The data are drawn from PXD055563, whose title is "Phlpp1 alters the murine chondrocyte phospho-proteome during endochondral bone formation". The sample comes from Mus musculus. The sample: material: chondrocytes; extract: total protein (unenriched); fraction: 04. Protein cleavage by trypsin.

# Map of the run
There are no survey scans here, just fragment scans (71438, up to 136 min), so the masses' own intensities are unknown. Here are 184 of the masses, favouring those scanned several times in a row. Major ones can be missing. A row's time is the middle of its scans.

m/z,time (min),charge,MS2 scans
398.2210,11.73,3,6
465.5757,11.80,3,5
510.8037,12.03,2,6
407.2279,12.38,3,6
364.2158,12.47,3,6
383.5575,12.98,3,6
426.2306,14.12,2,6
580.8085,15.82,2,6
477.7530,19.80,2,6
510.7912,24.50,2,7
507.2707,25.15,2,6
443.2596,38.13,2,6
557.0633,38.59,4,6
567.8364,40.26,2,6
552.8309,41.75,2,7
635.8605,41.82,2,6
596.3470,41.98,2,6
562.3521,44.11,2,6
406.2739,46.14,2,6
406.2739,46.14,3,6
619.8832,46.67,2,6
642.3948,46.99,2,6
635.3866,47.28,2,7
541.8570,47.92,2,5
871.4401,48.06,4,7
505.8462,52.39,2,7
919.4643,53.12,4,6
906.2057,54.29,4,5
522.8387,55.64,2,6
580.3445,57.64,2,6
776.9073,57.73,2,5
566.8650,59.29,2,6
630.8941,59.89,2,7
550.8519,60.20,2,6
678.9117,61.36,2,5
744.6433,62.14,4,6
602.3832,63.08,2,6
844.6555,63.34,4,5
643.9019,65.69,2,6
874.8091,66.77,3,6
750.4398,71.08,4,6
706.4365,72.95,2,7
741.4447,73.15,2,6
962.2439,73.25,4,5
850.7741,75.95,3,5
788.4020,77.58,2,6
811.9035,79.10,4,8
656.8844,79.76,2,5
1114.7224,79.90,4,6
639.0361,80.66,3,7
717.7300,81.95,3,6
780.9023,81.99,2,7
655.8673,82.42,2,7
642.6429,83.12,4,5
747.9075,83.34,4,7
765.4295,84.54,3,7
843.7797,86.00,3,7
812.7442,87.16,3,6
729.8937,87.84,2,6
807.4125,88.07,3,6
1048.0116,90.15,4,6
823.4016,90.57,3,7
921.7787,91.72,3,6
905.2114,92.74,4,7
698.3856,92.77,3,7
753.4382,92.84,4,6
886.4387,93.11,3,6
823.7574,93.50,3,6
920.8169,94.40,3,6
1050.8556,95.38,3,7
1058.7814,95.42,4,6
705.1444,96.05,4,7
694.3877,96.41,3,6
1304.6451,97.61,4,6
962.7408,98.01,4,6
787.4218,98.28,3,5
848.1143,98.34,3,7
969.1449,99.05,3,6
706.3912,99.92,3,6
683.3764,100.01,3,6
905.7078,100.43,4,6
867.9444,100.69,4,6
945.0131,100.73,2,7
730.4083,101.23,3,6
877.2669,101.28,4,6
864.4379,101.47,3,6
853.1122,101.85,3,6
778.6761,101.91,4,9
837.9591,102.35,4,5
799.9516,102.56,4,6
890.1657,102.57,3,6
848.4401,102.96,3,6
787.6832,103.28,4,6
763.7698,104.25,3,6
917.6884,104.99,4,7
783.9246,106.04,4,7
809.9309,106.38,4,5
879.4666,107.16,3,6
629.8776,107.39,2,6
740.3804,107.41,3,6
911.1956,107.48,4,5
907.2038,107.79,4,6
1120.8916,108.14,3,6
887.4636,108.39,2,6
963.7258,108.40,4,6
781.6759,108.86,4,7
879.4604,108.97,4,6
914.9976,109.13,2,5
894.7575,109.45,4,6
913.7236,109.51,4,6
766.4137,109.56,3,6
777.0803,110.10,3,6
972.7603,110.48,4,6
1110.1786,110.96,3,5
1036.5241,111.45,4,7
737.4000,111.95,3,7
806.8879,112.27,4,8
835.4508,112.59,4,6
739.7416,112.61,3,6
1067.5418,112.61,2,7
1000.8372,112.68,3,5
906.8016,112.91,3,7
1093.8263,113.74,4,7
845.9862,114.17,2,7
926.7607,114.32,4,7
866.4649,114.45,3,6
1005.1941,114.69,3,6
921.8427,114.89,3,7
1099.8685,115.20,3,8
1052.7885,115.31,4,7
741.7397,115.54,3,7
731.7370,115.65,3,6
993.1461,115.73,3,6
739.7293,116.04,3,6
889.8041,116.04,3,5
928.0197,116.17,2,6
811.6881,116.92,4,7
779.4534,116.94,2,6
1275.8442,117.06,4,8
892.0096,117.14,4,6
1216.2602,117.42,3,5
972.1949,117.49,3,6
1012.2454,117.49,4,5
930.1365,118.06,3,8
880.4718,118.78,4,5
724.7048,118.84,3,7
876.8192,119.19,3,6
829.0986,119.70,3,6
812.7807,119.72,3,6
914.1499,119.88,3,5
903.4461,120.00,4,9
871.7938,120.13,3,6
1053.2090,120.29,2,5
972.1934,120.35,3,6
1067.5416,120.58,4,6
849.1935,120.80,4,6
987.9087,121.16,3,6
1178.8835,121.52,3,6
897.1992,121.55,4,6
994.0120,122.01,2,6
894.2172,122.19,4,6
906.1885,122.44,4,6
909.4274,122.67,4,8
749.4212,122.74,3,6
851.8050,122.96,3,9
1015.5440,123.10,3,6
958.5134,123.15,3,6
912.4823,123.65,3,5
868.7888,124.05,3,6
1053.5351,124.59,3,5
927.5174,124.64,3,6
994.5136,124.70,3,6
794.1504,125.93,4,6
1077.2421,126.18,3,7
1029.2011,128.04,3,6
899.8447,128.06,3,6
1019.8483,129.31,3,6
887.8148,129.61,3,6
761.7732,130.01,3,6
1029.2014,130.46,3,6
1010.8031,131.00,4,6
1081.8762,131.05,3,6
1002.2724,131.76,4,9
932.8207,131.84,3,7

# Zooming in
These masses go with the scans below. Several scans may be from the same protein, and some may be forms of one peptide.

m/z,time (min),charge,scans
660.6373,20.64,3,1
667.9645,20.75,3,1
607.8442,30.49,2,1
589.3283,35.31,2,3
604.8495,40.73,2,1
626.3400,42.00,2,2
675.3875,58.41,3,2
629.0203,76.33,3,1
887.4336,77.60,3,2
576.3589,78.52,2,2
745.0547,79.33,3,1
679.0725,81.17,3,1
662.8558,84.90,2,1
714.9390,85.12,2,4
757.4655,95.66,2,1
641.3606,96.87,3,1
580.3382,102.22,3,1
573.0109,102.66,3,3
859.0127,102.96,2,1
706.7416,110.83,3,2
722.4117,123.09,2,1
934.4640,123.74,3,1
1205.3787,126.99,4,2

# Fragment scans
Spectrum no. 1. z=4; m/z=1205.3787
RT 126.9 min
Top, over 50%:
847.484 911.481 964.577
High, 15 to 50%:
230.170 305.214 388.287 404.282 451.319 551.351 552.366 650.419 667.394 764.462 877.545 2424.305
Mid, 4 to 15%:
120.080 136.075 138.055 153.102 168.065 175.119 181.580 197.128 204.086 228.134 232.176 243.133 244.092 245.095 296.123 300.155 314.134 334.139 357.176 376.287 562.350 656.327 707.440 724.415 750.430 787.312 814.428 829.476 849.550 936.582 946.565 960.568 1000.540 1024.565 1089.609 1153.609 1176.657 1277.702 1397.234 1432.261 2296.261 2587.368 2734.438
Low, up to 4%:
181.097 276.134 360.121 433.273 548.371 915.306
Peak identities: y1+ +K[+304.2071] = 451.319; y2+ +T = 552.366; y3+ +D = 667.394; y4+ +M[+15.9949] = 814.428; y5+ +P = 911.481; y6+ +L = 1024.565; y7+ +E = 1153.609; b1+ +[+304.2071]-V = 404.282; b2+ +F = 551.351; b3+ +V = 650.419; b4+ +G = 707.440; b5+ +G = 764.462; b6+ +L = 877.545; b7+ +S = 964.577; b9+ +PD = 1176.657; b10+ +T = 1277.702; b16+ = 2296.261; b21++ = 1432.261; y4-CH4SO+ = 750.430; y5-CH4SO+ = 847.484; y6-CH4SO+ = 960.568; y7-CH4SO+ = 1089.609; b7-H2O+ = 946.565; a1+ = 376.287; a6+ = 849.550; a7+ = 936.582; int. NI = 228.134; int. EI = 243.133; int. EN = 244.092; int. PM[+15.9949] = 245.095; int. FGA = 276.134; int. PDT-H2O = 296.123; int. GEI = 300.155; int. PDT = 314.134; int. FGE = 334.139; int. IEN = 357.176; int. PM[+15.9949]D = 360.121; int. K[+304.2071]E = 562.350; immonium F = 120.080; immonium Y = 136.075; cleaved tag = 305.214
Top candidate: [+304.2071]-VFVGGLSPDTSEEQIK[+304.2071]EYFGAFGEIENIELPM[+15.9949]DTK[+304.2071] 99%
Protein: Heterogeneous nuclear ribonucleoprotein D-like (Hnrnpdl, Q9Z130)

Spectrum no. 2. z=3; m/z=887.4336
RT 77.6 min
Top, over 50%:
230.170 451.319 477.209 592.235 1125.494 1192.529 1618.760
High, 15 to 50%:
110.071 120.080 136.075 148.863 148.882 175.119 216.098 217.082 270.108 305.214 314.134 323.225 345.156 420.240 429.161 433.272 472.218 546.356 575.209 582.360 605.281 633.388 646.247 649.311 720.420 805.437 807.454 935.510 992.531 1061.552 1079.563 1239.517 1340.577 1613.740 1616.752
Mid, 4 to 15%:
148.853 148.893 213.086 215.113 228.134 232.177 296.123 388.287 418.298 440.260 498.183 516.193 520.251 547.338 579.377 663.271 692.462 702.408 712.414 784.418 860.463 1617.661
Peak identities: b1+ +[+304.2071]-Q = 433.272; b2+ +L = 546.356; b3+ +S = 633.388; b4+ +S = 720.420; b5+ +S = 807.454; b6+ +Q = 935.510; b7+ +G = 992.531; b8+ +S = 1079.563; y2-H2O+ = 216.098; y2-NH3+ = 217.082; b4-H2O+ = 702.408; b8-H2O+ = 1061.552; int. PTD-H2O = 296.123; int. PTD = 314.134; int. PTDD = 429.161; int. PTDDS = 516.193; immonium Y = 136.075; cleaved tag = 305.214
Top candidate: [+304.2071]-QLSSSQGSYTVVQPTDDSLEQS 90%
Protein: FERM domain-containing protein 8 (Frmd8, Q3UFK8)

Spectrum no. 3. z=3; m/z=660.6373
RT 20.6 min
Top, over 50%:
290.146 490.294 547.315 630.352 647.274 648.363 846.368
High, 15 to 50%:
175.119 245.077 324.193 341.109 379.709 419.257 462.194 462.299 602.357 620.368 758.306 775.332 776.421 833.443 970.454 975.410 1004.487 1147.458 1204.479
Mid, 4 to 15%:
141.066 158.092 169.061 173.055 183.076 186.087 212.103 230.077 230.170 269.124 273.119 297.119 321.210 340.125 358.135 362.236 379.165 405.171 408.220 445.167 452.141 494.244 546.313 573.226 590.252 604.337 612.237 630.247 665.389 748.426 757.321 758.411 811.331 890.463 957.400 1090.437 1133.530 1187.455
Peak identities: y1+ +R = 175.119; y2+ +D = 290.146; y3+ +D = 405.171; y4+ +G = 462.194; y5+ +Q = 590.252; y6+ +G = 647.274; y7+ +Q = 775.332; y8+ +A = 846.368; y9+ +E = 975.410; y10+ +D = 1090.437; y11+ +G = 1147.458; y12+ +G = 1204.479; b1+ +[+304.2071]-G = 362.236; b2+ +G = 419.257; b3+ +A = 490.294; b4+ +G = 547.315; b5+ +T = 648.363; b6+ +Q = 776.421; b7+ +G = 833.443; b8+ +G = 890.463; y1-NH3+ = 158.092; y2-NH3+ = 273.119; y4-NH3+ = 445.167; y5-NH3+ = 573.226; y6-NH3+ = 630.247; y7-H2O+ = 757.321; y7-NH3+ = 758.306; y7-H2O++ = 379.165; y9-H2O+ = 957.400; y12-NH3+ = 1187.455; b5-H2O+ = 630.352; b6-H2O+ = 758.411; a3+ = 462.299; a5+ = 620.368; a6+ = 748.426; int. GD = 173.055; int. QG = 186.087; int. GGD = 230.077; int. DE = 245.077; int. QGGD = 358.135
Top candidate: [+304.2071]-GGAGTQGGDEAQGQGDDR 99%
Protein: E3 ubiquitin-protein ligase TRIM56 (Trim56, Q80VI1)

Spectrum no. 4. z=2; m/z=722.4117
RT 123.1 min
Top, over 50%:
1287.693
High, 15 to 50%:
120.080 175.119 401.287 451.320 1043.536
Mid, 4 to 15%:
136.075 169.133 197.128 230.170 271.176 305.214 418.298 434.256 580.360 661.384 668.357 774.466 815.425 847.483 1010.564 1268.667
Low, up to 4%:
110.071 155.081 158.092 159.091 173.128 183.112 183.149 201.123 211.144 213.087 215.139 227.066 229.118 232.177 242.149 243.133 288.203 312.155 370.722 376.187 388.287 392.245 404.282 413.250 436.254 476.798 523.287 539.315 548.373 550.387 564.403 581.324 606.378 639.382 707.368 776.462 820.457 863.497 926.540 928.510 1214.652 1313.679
Peak identities: y1+ +R = 175.119; y2+ +L = 288.203; y3+ +I = 401.287; y6+ +FLD = 776.462; y7+ +S = 863.497; y8+ +F = 1010.564; b1+ +[+304.2071]-E = 434.256; b2+ +F = 581.324; b3+ +S = 668.357; b4+ +F = 815.425; b5+ +L = 928.510; b6+ +D = 1043.536; y1-NH3+ = 158.092; y2-NH3+ = 271.176; int. FLD = 376.187; immonium F = 120.080; cleaved tag = 305.214
Top candidate: [+304.2071]-EFSFLDILR 99%
Protein: TBC1 domain family member 15 (Tbc1d15, Q9CXF4)

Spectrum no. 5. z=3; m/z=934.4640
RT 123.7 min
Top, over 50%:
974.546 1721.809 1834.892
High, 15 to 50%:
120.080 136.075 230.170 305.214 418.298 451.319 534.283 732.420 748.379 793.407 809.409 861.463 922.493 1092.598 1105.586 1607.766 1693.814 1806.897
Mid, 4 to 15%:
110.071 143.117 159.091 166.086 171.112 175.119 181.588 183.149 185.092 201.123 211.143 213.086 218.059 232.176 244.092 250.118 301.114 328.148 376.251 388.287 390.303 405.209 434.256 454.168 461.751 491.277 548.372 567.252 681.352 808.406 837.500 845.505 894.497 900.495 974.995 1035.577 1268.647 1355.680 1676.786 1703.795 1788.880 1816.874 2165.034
Peak identities: y1+ +F = 166.086; b1+ +[+304.2071]-A = 376.251; b2+ +D = 491.277; b4+ +QE = 748.379; b5+ +L = 861.463; b6+ +L = 974.546; b7+ +M = 1105.586; b8+ +Y = 1268.647; b9+ +S = 1355.680; b11+ +HD = 1607.766; b12+ +N = 1721.809; b13+ +I = 1834.892; b16+ +IC[+57.0215]G = 2165.034; y4-H2O+ = 405.209; b12-H2O+ = 1703.795; b13-H2O+ = 1816.874; a12+ = 1693.814; a13+ = 1806.897; int. GI-CO = 143.117; int. GI = 171.112; int. C[+57.0215]G = 218.059; int. DQ = 244.092; int. SHDN = 454.168; immonium H = 110.071; immonium F = 120.080; immonium Y = 136.075; cleaved tag = 305.214
Top candidate: [+304.2071]-ADQELLMYSHDNIIC[+57.0215]GITSVAF 99%
Protein: Guanine nucleotide-binding protein G(I)/G(S)/G(T) subunit beta-2 (Gnb2, P62880)

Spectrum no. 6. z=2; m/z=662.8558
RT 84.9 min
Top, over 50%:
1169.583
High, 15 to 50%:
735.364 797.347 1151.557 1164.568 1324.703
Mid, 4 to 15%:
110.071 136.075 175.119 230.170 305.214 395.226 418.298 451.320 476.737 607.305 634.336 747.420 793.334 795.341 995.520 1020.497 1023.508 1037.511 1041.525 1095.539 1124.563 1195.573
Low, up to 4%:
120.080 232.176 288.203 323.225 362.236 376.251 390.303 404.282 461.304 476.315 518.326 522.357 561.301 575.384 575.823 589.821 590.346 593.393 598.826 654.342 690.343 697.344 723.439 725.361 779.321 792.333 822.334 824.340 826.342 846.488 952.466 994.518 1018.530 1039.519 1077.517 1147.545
Peak identities: y5+ = 607.305; y7+ +AG = 735.364; b1+ +[+304.2071]-G = 362.236; b2+ +V = 461.304; b3+ +E = 590.346; b7+ = 952.466; precursor-NH3++ = 654.342; precursor+ = 1324.703; cleaved tag = 305.214
Top candidate: [+304.2071]-GVEAGPDLLQ + a sodium ion in place of a proton (+21.982 Da) (site open) 40%; else another sequence or form 60%
Protein: Predicted gene 20537 (Gm20537, G3UYK7), if the peptide is right

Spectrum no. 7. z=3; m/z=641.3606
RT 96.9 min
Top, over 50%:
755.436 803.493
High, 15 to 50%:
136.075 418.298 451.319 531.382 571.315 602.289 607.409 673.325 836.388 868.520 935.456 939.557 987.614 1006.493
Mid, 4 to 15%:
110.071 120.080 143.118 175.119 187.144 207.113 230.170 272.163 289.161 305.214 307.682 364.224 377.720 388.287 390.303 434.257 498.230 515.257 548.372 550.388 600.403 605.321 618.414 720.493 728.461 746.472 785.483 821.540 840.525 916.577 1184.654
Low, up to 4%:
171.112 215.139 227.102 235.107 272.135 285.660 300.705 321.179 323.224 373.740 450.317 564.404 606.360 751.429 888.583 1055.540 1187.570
Peak identities: y1+ +R = 175.119; y2+ +N = 289.161; y4+ +PE = 515.257; y5+ +S = 602.289; y6+ +A = 673.325; y7+ +Y = 836.388; y8+ +V = 935.456; y9+ +A = 1006.493; b1+ +[+304.2071]-L = 418.298; b2+ +L = 531.382; b3+ +S = 618.414; b4+ +Q = 746.472; b5+ +G = 803.493; b6+ +L = 916.577; b7+ +A = 987.614; y2-NH3+ = 272.135; y4-NH3+ = 498.230; b3-H2O+ = 600.403; b4-H2O+ = 728.461; b5-H2O+ = 785.483; a1+ = 390.303; a6+ = 888.583; int. GL-CO = 143.118; int. GL = 171.112; int. YA-CO = 207.113; int. PE = 227.102; int. YA = 235.107; immonium Y = 136.075; cleaved tag = 305.214
Top candidate: [+304.2071]-LLSQGLAVYASPENR 99%
Protein: Large ribosomal subunit protein bL9m (Mrpl9, Q99N94)
Likely also present: [+304.2071]-EHALLAYTLGVK[+304.2071] (3+, m/z 641.72): y1+ = 451.319; y2+ = 550.388; b2+ = 571.315; y3+ = 607.409; y4+ = 720.493; b4+ = 755.436; y5+ = 821.540; b5+ = 868.520; b6+ = 939.557

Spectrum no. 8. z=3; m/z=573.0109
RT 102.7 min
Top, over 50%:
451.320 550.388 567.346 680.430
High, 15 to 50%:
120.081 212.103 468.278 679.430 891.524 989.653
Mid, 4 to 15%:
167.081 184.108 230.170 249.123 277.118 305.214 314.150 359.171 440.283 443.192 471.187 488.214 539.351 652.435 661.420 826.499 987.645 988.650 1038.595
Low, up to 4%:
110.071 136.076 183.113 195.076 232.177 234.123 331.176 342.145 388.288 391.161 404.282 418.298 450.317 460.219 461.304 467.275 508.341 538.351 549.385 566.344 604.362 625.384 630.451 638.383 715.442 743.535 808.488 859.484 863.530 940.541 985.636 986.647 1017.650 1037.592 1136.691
Peak identities: y1+ +K[+304.2071] = 451.320; y2+ +V = 550.388; y3+ +E = 679.430; y4+ +F = 826.499; y5+ +N = 940.541; y6+ +P = 1037.592; b1+ +[+304.2071]-Y = 468.278; b2+ +V = 567.346; b3+ +L = 680.430; b5+ +PN = 891.524; b6+ +F = 1038.595; y3-H2O+ = 661.420; y4-H2O+ = 808.488; a1+ = 440.283; a2+ = 539.351; a3+ = 652.435; a5+ = 863.530; int. PN-CO = 184.108; int. PN = 212.103; int. FE-CO = 249.123; int. FE = 277.118; int. PNF = 359.171; int. NFE = 391.161; int. PNFE = 488.214; immonium F = 120.081; immonium Y = 136.076; cleaved tag = 305.214
Top candidate: [+304.2071]-YVLPNFEVK[+304.2071] 99%
Protein: Complement C4-B (C4b, P01029) (or a close relative)

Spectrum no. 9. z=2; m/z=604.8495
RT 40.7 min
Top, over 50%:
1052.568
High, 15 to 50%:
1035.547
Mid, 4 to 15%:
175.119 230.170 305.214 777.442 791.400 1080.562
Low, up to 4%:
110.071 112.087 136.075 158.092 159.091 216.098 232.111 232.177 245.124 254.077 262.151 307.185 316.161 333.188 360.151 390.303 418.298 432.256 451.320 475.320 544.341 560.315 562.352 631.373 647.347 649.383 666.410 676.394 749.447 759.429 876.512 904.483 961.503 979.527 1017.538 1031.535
Peak identities: y1+ +R = 175.119; y2+ +S = 262.151; y3+ +A = 333.188; y4+ +V = 432.256; y5+ +Q = 560.315; y6+ +S = 647.347; y8+ +GS = 791.400; b1+ +[+304.2071]-L = 418.298; b2+ +G = 475.320; b3+ +S = 562.352; b4+ +S = 649.383; b5+ +Q = 777.442; b6+ +V = 876.512; y1-NH3+ = 158.092; y2-NH3+ = 245.124; y3-NH3+ = 316.161; b3-H2O+ = 544.341; b4-H2O+ = 631.373; b5-H2O+ = 759.429; a1+ = 390.303; a5+ = 749.447; int. GSSQ = 360.151; immonium R-NH3 = 112.087; cleaved tag = 305.214
Top candidate: [+304.2071]-LGSSQVASR 99%
Protein: Integrator complex subunit 1 (Ints1, Q6P4S8)

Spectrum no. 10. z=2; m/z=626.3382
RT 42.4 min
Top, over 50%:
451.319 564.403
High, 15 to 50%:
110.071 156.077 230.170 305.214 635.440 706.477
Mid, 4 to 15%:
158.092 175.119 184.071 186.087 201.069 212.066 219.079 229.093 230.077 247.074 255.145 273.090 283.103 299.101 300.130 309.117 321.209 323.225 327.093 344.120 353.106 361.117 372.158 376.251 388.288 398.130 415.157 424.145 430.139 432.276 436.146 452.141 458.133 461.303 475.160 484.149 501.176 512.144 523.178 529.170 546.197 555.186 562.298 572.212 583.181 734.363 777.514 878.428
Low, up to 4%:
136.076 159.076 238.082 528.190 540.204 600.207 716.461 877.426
Peak identities: y1+ +K[+304.2071] = 451.319; y2+ +I = 564.403; y3+ +A = 635.440; y4+ +A = 706.477; y5+ +A = 777.514; b2+ +MD = 247.074; b3+ +N = 361.117; b4+ +N = 475.160; b5+ +A = 546.197; b4-NH3+ = 458.133; b5-H2O+ = 528.190; b5-NH3+ = 529.170; b6-NH3+ = 600.207; a2+ = 219.079; int. NA-CO = 158.092; int. NA = 186.087; int. NN = 229.093; int. DN = 230.077; int. NNA = 300.130; int. DNN = 344.120; int. DNNA = 415.157; cleaved tag = 305.214
Top candidate: MDNNAAAIK[+304.2071] 99%
Protein: Ubiquitin-protein ligase E3A (Ube3a, O08759)

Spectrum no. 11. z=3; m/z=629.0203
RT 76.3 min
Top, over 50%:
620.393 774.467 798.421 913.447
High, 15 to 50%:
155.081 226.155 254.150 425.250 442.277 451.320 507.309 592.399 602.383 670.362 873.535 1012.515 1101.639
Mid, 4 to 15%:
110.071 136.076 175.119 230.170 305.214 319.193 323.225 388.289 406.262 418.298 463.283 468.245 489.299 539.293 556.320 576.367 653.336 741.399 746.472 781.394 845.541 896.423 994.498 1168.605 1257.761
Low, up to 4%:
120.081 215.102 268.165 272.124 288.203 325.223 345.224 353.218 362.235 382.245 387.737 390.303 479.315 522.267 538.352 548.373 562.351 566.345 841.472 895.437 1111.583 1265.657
Peak identities: y1+ +R = 175.119; y2+ +I = 288.203; y3+ +G = 345.224; y4+ +P = 442.277; y5+ +N = 556.320; y6+ +N = 670.362; y7+ +A = 741.399; y8+ +G = 798.421; y9+ +D = 913.447; y10+ +V = 1012.515; y11+ +V = 1111.583; y12+ +G = 1168.605; y13+ +P = 1265.657; b1+ +[+304.2071]-T = 406.262; b2+ +T = 507.309; b3+ +L = 620.393; b5+ +PG = 774.467; b6+ +V = 873.535; y4-NH3+ = 425.250; y5-NH3+ = 539.293; y6-NH3+ = 653.336; y8-NH3+ = 781.394; y9-H2O+ = 895.437; y9-NH3+ = 896.423; y10-H2O+ = 994.498; b2-H2O+ = 489.299; b3-H2O+ = 602.383; a2+ = 479.315; a3+ = 592.399; a5+ = 746.472; a6+ = 845.541; int. PG = 155.081; int. VD = 215.102; int. PGV = 254.150; int. LPG = 268.165; int. VDG = 272.124; int. PGVV = 353.218; int. PGVVD = 468.245; cleaved tag = 305.214
Top candidate: [+304.2071]-TTLPGVVDGANNPGIR 99%
Protein: Acid sphingomyelinase-like phosphodiesterase 3b (Smpdl3b, P58242)

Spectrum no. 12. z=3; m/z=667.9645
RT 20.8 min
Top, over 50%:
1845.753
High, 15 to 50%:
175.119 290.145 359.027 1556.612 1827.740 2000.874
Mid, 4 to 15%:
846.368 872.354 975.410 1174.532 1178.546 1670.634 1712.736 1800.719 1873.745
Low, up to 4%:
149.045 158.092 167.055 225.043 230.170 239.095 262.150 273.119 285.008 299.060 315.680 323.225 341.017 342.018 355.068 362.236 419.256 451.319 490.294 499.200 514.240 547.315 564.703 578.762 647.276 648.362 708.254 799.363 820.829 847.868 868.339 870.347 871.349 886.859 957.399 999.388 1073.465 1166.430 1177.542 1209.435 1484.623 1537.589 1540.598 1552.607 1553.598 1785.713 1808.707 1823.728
Against scan 3, the neutral mass is about 21.98 Da heavier. Shared peaks include that scan's b3+, b4+, b5+, y1+, y2+, y6+, y8+ and y9+.
Peak identities: y1+ +R = 175.119; y2+ +D = 290.145; y6+ = 647.276; y8+ +AQ = 846.368; y9+ +E = 975.410; y17++ = 820.829; b1+ +[+304.2071]-G = 362.236; b2+ +G = 419.256; b3+ +A = 490.294; b4+ +G = 547.315; b5+ +T = 648.362; b16+ = 1712.736; y1-NH3+ = 158.092; y2-NH3+ = 273.119; y9-H2O+ = 957.399; y12-NH3+ = 1209.435
Top candidate: [+304.2071]-GGAGTQGGDEAQGQGDDR with a sodium ion in place of a proton (+21.982 Da) (unlocalised) 90%
Protein: E3 ubiquitin-protein ligase TRIM56 (Trim56, Q80VI1)

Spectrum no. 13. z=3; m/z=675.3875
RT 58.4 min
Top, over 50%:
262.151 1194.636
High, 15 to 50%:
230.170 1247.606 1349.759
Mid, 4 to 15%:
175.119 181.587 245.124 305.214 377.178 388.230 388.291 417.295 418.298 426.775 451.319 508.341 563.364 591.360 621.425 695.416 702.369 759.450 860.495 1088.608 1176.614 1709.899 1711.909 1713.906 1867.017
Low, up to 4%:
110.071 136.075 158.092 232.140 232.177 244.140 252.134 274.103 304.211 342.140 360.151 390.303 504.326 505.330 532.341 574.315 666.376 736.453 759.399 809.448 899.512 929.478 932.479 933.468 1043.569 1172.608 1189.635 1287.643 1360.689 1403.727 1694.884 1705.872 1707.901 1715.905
Peak identities: y1+ +K[+304.2071] = 451.319; y2+ +G = 508.341; y3+ +L = 621.425; y4+ +D = 736.453; y5+ +Y = 899.512; y7+ +GS = 1043.569; y8+ +E = 1172.608; y9+ +D = 1287.643; b2++ +[+304.2071]-K[+304.2071]D = 426.775; b7+ = 1403.727; b7++ = 702.369; immonium Y = 136.075; cleaved tag = 305.214
Top candidate: [+304.2071]-K[+304.2071]DEGSYDLGK[+304.2071] 90%
Protein: Syndecan-4 (Sdc4, O35988)

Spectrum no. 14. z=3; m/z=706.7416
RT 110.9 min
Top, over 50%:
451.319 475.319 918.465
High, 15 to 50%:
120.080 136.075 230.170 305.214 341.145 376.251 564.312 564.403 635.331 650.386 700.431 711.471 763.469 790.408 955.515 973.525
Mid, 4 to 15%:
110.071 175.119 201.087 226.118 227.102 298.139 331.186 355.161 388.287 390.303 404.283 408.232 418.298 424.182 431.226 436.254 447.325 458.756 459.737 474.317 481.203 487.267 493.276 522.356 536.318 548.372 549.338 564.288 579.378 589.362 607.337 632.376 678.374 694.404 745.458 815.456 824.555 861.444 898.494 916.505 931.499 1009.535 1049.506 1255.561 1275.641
Peak identities: y1+ +K[+304.2071] = 451.319; y2+ +L = 564.403; y3+ +F = 711.471; y4+ +L = 824.555; b1+ +[+304.2071]-A = 376.251; b2+ +V = 475.319; b4+ +PQ = 700.431; b5+ +D = 815.456; b6+ +T = 916.505; b7+ +G = 973.525; b6-H2O+ = 898.494; b7-H2O+ = 955.515; a2+ = 447.325; int. PQ = 226.118; int. PQD = 341.145; immonium F = 120.080; cleaved tag = 305.214
Top candidate: [+304.2071]-AVPQDTGFSSLFLK[+304.2071] 99%
Protein: Integrator complex subunit 1 (Ints1, Q6P4S8)

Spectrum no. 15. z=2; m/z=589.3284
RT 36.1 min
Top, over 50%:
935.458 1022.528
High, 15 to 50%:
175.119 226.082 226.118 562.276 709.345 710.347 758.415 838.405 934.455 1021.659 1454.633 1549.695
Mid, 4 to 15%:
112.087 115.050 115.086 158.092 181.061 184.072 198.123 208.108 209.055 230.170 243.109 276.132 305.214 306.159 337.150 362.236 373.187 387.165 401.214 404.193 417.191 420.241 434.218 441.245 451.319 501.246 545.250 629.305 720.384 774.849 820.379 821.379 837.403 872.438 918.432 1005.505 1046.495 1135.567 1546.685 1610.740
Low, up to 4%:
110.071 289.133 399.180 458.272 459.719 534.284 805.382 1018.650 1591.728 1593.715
Peak identities: y1+ +R = 175.119; y4+ +PVS = 458.272; y7+ +NVS = 758.415; b1+ +[+304.2071]-N[+0.9840] = 420.241; b2+ +N = 534.284; b4+ +VS = 720.384; y1-NH3+ = 158.092; y4-NH3+ = 441.245; immonium R-NH3 = 112.087; cleaved tag = 305.214
Top candidate: [+304.2071]-N[+0.9840]NVSPVSR 45%; else another sequence or form 55%
Protein: Mitogen-activated protein kinase kinase kinase kinase 4 (Map4k4, P97820), if the peptide is right

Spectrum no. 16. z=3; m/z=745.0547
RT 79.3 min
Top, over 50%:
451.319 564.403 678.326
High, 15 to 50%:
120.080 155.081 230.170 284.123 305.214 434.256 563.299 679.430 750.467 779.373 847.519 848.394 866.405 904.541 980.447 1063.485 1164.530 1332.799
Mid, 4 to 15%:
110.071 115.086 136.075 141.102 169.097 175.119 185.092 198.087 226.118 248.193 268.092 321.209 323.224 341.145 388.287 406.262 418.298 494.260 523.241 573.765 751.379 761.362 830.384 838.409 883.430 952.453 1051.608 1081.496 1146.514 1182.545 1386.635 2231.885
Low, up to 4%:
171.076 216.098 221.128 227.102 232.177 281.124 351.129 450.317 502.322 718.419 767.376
Peak identities: y1+ +K[+304.2071] = 451.319; y2+ +L = 564.403; y3+ +D = 679.430; y4+ +A = 750.467; y5+ +P = 847.519; y6+ +G = 904.541; y7+ +F = 1051.608; b1+ +[+304.2071]-E = 434.256; b2+ +E = 563.299; b3+ +D = 678.326; b4+ +T = 779.373; b5+ +S = 866.405; b6+ +N = 980.447; b7+ +T = 1081.496; b8+ +T = 1182.545; b10+ +FG = 1386.635; b4-H2O+ = 761.362; b5-H2O+ = 848.394; b7-H2O+ = 1063.485; b8-H2O+ = 1164.530; a1+ = 406.262; a4+ = 751.379; a5+ = 838.409; a6+ = 952.453; int. PA-CO = 141.102; int. GP = 155.081; int. PA = 169.097; int. NT-H2O = 198.087; int. NT = 216.098; int. GPA = 226.118; int. PAD = 284.123; int. GPAD = 341.145; immonium F = 120.080; cleaved tag = 305.214
Top candidate: [+304.2071]-EEDTSNTTFGPADLK[+304.2071] 99%
Protein: Bromodomain PHD finger transcription factor (Bptf, A2A654)

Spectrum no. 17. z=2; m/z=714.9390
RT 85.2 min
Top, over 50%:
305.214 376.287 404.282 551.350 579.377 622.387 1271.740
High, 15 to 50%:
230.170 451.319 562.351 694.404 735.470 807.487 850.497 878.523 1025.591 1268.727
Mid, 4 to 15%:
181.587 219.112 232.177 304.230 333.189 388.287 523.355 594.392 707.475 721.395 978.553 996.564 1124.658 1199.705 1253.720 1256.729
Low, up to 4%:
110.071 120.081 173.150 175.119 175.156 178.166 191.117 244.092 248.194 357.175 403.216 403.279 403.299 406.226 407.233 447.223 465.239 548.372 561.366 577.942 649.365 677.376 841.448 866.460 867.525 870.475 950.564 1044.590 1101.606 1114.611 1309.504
Peak identities: y1+ +K[+304.2071] = 451.319; y2+ +Q = 579.377; y3+ +D = 694.404; y4+ +L = 807.487; y5+ +A = 878.523; y6+ +F = 1025.591; b1+ +[+304.2071]-V = 404.282; b2+ +F = 551.350; b3+ +A = 622.387; b4+ +L = 735.470; b5+ +D = 850.497; b6+ +Q = 978.553; y2-H2O+ = 561.366; y2-NH3+ = 562.351; y3-NH3+ = 677.376; a1+ = 376.287; a2+ = 523.355; a3+ = 594.392; a4+ = 707.475; a6+ = 950.564; int. FA-CO = 191.117; int. FA = 219.112; int. DQ = 244.092; int. LDQ = 357.175; int. FALD = 447.223; immonium F = 120.081; cleaved tag = 305.214
Top candidate: [+304.2071]-VFALDQK[+304.2071] 99%
Protein: Complement C4-B (C4b, P01029) (or a close relative)

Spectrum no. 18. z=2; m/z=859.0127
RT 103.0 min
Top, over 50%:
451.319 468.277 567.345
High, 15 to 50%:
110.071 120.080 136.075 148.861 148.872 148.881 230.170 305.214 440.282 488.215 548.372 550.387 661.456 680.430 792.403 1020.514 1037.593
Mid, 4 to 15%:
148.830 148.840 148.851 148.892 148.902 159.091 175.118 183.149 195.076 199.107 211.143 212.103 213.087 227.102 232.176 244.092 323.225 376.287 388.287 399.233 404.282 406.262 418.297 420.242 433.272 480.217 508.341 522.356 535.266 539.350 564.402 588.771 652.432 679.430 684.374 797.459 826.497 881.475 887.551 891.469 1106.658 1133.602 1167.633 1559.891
The same neutral mass as scan 8, in a different charge state and at about the same time. Recurring here: that scan's b1+, b2+, b3+, y1+, y2+, y3+, y4+ and y6+.
Peak identities: y1+ +K[+304.2071] = 451.319; y2+ +V = 550.387; y3+ +E = 679.430; y4+ +F = 826.497; y6+ +PN = 1037.593; b1+ +[+304.2071]-Y = 468.277; b2+ +V = 567.345; b3+ +L = 680.430; b7+ = 1167.633; a1+ = 440.282; a2+ = 539.350; a3+ = 652.432; int. PNFE = 488.215; immonium F = 120.080; immonium Y = 136.075; cleaved tag = 305.214
Top candidate: [+304.2071]-YVLPNFEVK[+304.2071] 99%
Protein: Complement C4-B (C4b, P01029) (or a close relative)

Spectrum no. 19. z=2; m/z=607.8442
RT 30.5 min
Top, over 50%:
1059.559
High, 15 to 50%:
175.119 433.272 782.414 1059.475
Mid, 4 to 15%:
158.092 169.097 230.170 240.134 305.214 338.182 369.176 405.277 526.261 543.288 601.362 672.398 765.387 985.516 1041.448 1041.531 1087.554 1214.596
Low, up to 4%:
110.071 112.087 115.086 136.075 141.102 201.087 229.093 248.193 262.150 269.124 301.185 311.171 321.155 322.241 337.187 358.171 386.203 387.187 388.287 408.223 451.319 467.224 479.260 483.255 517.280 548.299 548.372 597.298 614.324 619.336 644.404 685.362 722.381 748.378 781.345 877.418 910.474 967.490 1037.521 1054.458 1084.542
Peak identities: y1+ +R = 175.119; y5+ = 543.288; y6+ +A = 614.324; y7+ +A = 685.362; y8+ +P = 782.414; b1+ +[+304.2071]-Q = 433.272; b3+ +PA = 601.362; b4+ +A = 672.398; y1-NH3+ = 158.092; y3-NH3+ = 358.171; y5-NH3+ = 526.261; y6-NH3+ = 597.298; y8-NH3+ = 765.387; a1+ = 405.277; a4+ = 644.404; int. PAA = 240.134; int. AAPA = 311.171; int. PAAP = 337.187; int. PAAE = 369.176; int. PAAPA = 408.223; int. PAAPAA = 479.260; immonium R-NH3 = 112.087; cleaved tag = 305.214
Top candidate: [+304.2071]-QPAAPAAER 99%
Protein: Bromodomain PHD finger transcription factor (Bptf, A2A654)
Likely also present: [+304.2071]-ENAEEYR (2+, m/z 607.80): y2+ = 338.182; y3+ = 467.224; b2+ = 548.299; b3+ = 619.336; b4+ = 748.378; y6+ = 781.345; b5+ = 877.418

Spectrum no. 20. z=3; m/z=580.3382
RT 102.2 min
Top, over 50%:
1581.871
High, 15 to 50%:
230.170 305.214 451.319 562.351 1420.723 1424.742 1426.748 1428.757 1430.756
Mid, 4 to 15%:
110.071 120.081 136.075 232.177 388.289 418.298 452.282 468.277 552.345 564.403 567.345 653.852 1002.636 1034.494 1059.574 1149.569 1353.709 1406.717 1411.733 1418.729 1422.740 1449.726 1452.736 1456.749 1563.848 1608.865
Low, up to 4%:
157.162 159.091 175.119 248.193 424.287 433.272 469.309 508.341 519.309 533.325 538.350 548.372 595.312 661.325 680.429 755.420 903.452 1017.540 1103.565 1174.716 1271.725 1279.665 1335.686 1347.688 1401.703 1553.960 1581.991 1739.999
Peak identities: y1+ +K[+304.2071] = 451.319; y6+ = 1059.574; y8+ +VL = 1271.725; b1+ +[+304.2071]-Y = 468.277; b2+ +V = 567.345; b3+ +L = 680.429; immonium F = 120.081; immonium Y = 136.075; cleaved tag = 305.214
Top candidate: [+304.2071]-YVLPNFEVK[+304.2071] with a sodium ion in place of a proton (+21.982 Da) (unlocalised) 35%; else another sequence or form 65%
Protein: Complement C4-B (C4b, P01029) (or a close relative), if the peptide is right

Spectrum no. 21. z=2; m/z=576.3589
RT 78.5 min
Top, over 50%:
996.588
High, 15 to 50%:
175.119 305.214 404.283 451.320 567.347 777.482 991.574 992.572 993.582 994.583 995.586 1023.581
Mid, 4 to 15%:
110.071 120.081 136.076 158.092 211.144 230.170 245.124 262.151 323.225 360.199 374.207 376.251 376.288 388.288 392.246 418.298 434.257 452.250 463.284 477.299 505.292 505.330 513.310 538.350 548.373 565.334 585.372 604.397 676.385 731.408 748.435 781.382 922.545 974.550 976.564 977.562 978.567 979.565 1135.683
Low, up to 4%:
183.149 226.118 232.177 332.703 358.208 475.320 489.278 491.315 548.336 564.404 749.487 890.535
Peak identities: y1+ +R = 175.119; y2+ +S = 262.151; y5+ +PLI = 585.372; y6+ +Y = 748.435; b1+ +[+304.2071]-V = 404.283; b2+ +Y = 567.347; b4+ +PL = 777.482; y1-NH3+ = 158.092; y2-NH3+ = 245.124; y3-NH3+ = 358.208; y6-NH3+ = 731.408; a1+ = 376.288; a4+ = 749.487; int. YPL = 374.207; immonium Y = 136.076; cleaved tag = 305.214
Top candidate: [+304.2071]-VYPLISR 98%
Protein: Mitogen-activated protein kinase kinase kinase kinase 4 (Map4k4, P97820)

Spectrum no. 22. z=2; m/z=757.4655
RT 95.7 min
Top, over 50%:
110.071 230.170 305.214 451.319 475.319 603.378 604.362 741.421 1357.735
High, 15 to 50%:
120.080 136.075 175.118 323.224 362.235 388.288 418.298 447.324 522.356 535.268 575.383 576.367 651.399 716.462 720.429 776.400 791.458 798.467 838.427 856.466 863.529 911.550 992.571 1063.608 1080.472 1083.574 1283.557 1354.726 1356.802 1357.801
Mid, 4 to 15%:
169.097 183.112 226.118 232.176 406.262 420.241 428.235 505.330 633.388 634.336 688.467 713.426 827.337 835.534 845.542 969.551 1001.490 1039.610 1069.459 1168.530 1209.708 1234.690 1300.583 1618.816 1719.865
Peak identities: y1+ +K[+304.2071] = 451.319; y2+ +A = 522.356; y3+ +E = 651.399; y4+ +F = 798.467; y5+ +L = 911.550; y6+ +Q = 1039.610; b1+ +[+304.2071]-G = 362.235; b2+ +L = 475.319; b3+ +Q = 603.378; b4+ +L = 716.462; b5+ +F = 863.529; b6+ +E = 992.571; b7+ +A = 1063.608; y2-NH3+ = 505.330; y3-H2O+ = 633.388; a2+ = 447.324; a3+ = 575.383; a4+ = 688.467; a5+ = 835.534; immonium F = 120.080; cleaved tag = 305.214
Top candidate: [+304.2071]-GLQLFEAK[+304.2071] 99%
Protein: Pleckstrin homology-like domain family A member 3 (Phlda3, Q9WV95)

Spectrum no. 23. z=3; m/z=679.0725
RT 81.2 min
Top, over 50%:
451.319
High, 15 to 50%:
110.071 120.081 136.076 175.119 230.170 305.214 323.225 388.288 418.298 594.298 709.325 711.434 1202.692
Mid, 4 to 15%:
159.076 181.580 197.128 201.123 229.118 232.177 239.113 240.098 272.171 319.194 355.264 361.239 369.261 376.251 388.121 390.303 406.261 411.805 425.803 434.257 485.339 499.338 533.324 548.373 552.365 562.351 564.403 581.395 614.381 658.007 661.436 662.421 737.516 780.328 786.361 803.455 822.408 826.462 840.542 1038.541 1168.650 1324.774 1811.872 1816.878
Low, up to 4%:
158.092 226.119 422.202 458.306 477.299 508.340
Peak identities: y1+ +K[+304.2071] = 451.319; y2+ +Y = 614.381; y3+ +P = 711.434; y4+ +D = 826.462; y6+ +PD = 1038.541; b1+ +[+304.2071]-K[+304.2071] = 737.516; b1++ = 369.261; b2++ +L = 425.803; b3++ +F = 499.338; b6+ +PDD = 1324.774; immonium F = 120.081; immonium Y = 136.076; cleaved tag = 305.214
Top candidate: [+304.2071]-K[+304.2071]LFPDDPYK[+304.2071] 99%
Protein: Glutathione S-transferase omega-1 (Gsto1, O09131)

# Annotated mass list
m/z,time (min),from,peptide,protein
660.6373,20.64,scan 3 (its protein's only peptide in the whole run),[+304.2071]-GGAGTQGGDEAQGQGDDR,Trim56 (rests on one peptide)
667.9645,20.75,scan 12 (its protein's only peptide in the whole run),"[+304.2071]-GGAGTQGGDEAQGQGDDR plus a sodium ion in place of a proton (+21.982 Da), site not determined",Trim56 (rests on one peptide)
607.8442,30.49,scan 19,[+304.2071]-QPAAPAAER,Bptf
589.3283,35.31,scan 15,[+304.2071]-N[+0.9840]NVSPVSR (only a guess),"Map4k4, if the peptide is right"
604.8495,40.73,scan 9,[+304.2071]-LGSSQVASR,Ints1
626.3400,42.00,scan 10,MDNNAAAIK[+304.2071],Ube3a
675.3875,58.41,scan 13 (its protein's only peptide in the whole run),[+304.2071]-K[+304.2071]DEGSYDLGK[+304.2071],Sdc4 (rests on one peptide)
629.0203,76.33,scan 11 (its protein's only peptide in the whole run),[+304.2071]-TTLPGVVDGANNPGIR,Smpdl3b (rests on one peptide)
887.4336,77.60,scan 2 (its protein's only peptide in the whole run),[+304.2071]-QLSSSQGSYTVVQPTDDSLEQS,Frmd8 (rests on one peptide)
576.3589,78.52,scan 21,[+304.2071]-VYPLISR,Map4k4
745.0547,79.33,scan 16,[+304.2071]-EEDTSNTTFGPADLK[+304.2071],Bptf
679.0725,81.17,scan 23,[+304.2071]-K[+304.2071]LFPDDPYK[+304.2071],Gsto1
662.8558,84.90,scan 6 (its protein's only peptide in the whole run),"[+304.2071]-GVEAGPDLLQ, carrying a sodium ion in place of a proton (+21.982 Da) at an undetermined site (only a guess)","Predicted gene 20537 (G3UYK7), if the peptide is right (rests on one peptide)"
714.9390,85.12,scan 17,[+304.2071]-VFALDQK[+304.2071],C4b (or a close relative)
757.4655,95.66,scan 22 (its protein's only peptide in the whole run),[+304.2071]-GLQLFEAK[+304.2071],Phlda3 (rests on one peptide)
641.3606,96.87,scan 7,[+304.2071]-LLSQGLAVYASPENR,Mrpl9
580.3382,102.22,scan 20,"[+304.2071]-YVLPNFEVK[+304.2071] and a sodium ion in place of a proton (+21.982 Da), position not fixed by the fragments (only a guess)","C4b (or a close relative), if the peptide is right"
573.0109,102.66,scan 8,[+304.2071]-YVLPNFEVK[+304.2071],C4b (or a close relative)
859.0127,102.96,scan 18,[+304.2071]-YVLPNFEVK[+304.2071],C4b (or a close relative)
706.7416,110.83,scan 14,[+304.2071]-AVPQDTGFSSLFLK[+304.2071],Ints1
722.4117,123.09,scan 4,[+304.2071]-EFSFLDILR,Tbc1d15
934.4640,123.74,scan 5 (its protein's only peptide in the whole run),[+304.2071]-ADQELLMYSHDNIIC[+57.0215]GITSVAF,Gnb2 (rests on one peptide)
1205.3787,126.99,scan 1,[+304.2071]-VFVGGLSPDTSEEQIK[+304.2071]EYFGAFGEIENIELPM[+15.9949]DTK[+304.2071],Hnrnpdl

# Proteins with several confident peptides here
- Scans 8, 17 and 18: 2 peptides of Complement C4-B (C4b, P01029). These scans cover residues 158-164 and 234-242 of its 1738 residues. Each could also come from a close relative. Scan 20 may belong here too.
- Scans 9 and 14: 2 peptides of Integrator complex subunit 1 (Ints1, Q6P4S8). These scans cover residues 981-989 and 1447-1460 of its 2195 residues.
- Scans 16 and 19: 2 peptides of Bromodomain PHD finger transcription factor (Bptf, A2A654). These scans cover residues 11-19 and 309-323 of its 3036 residues.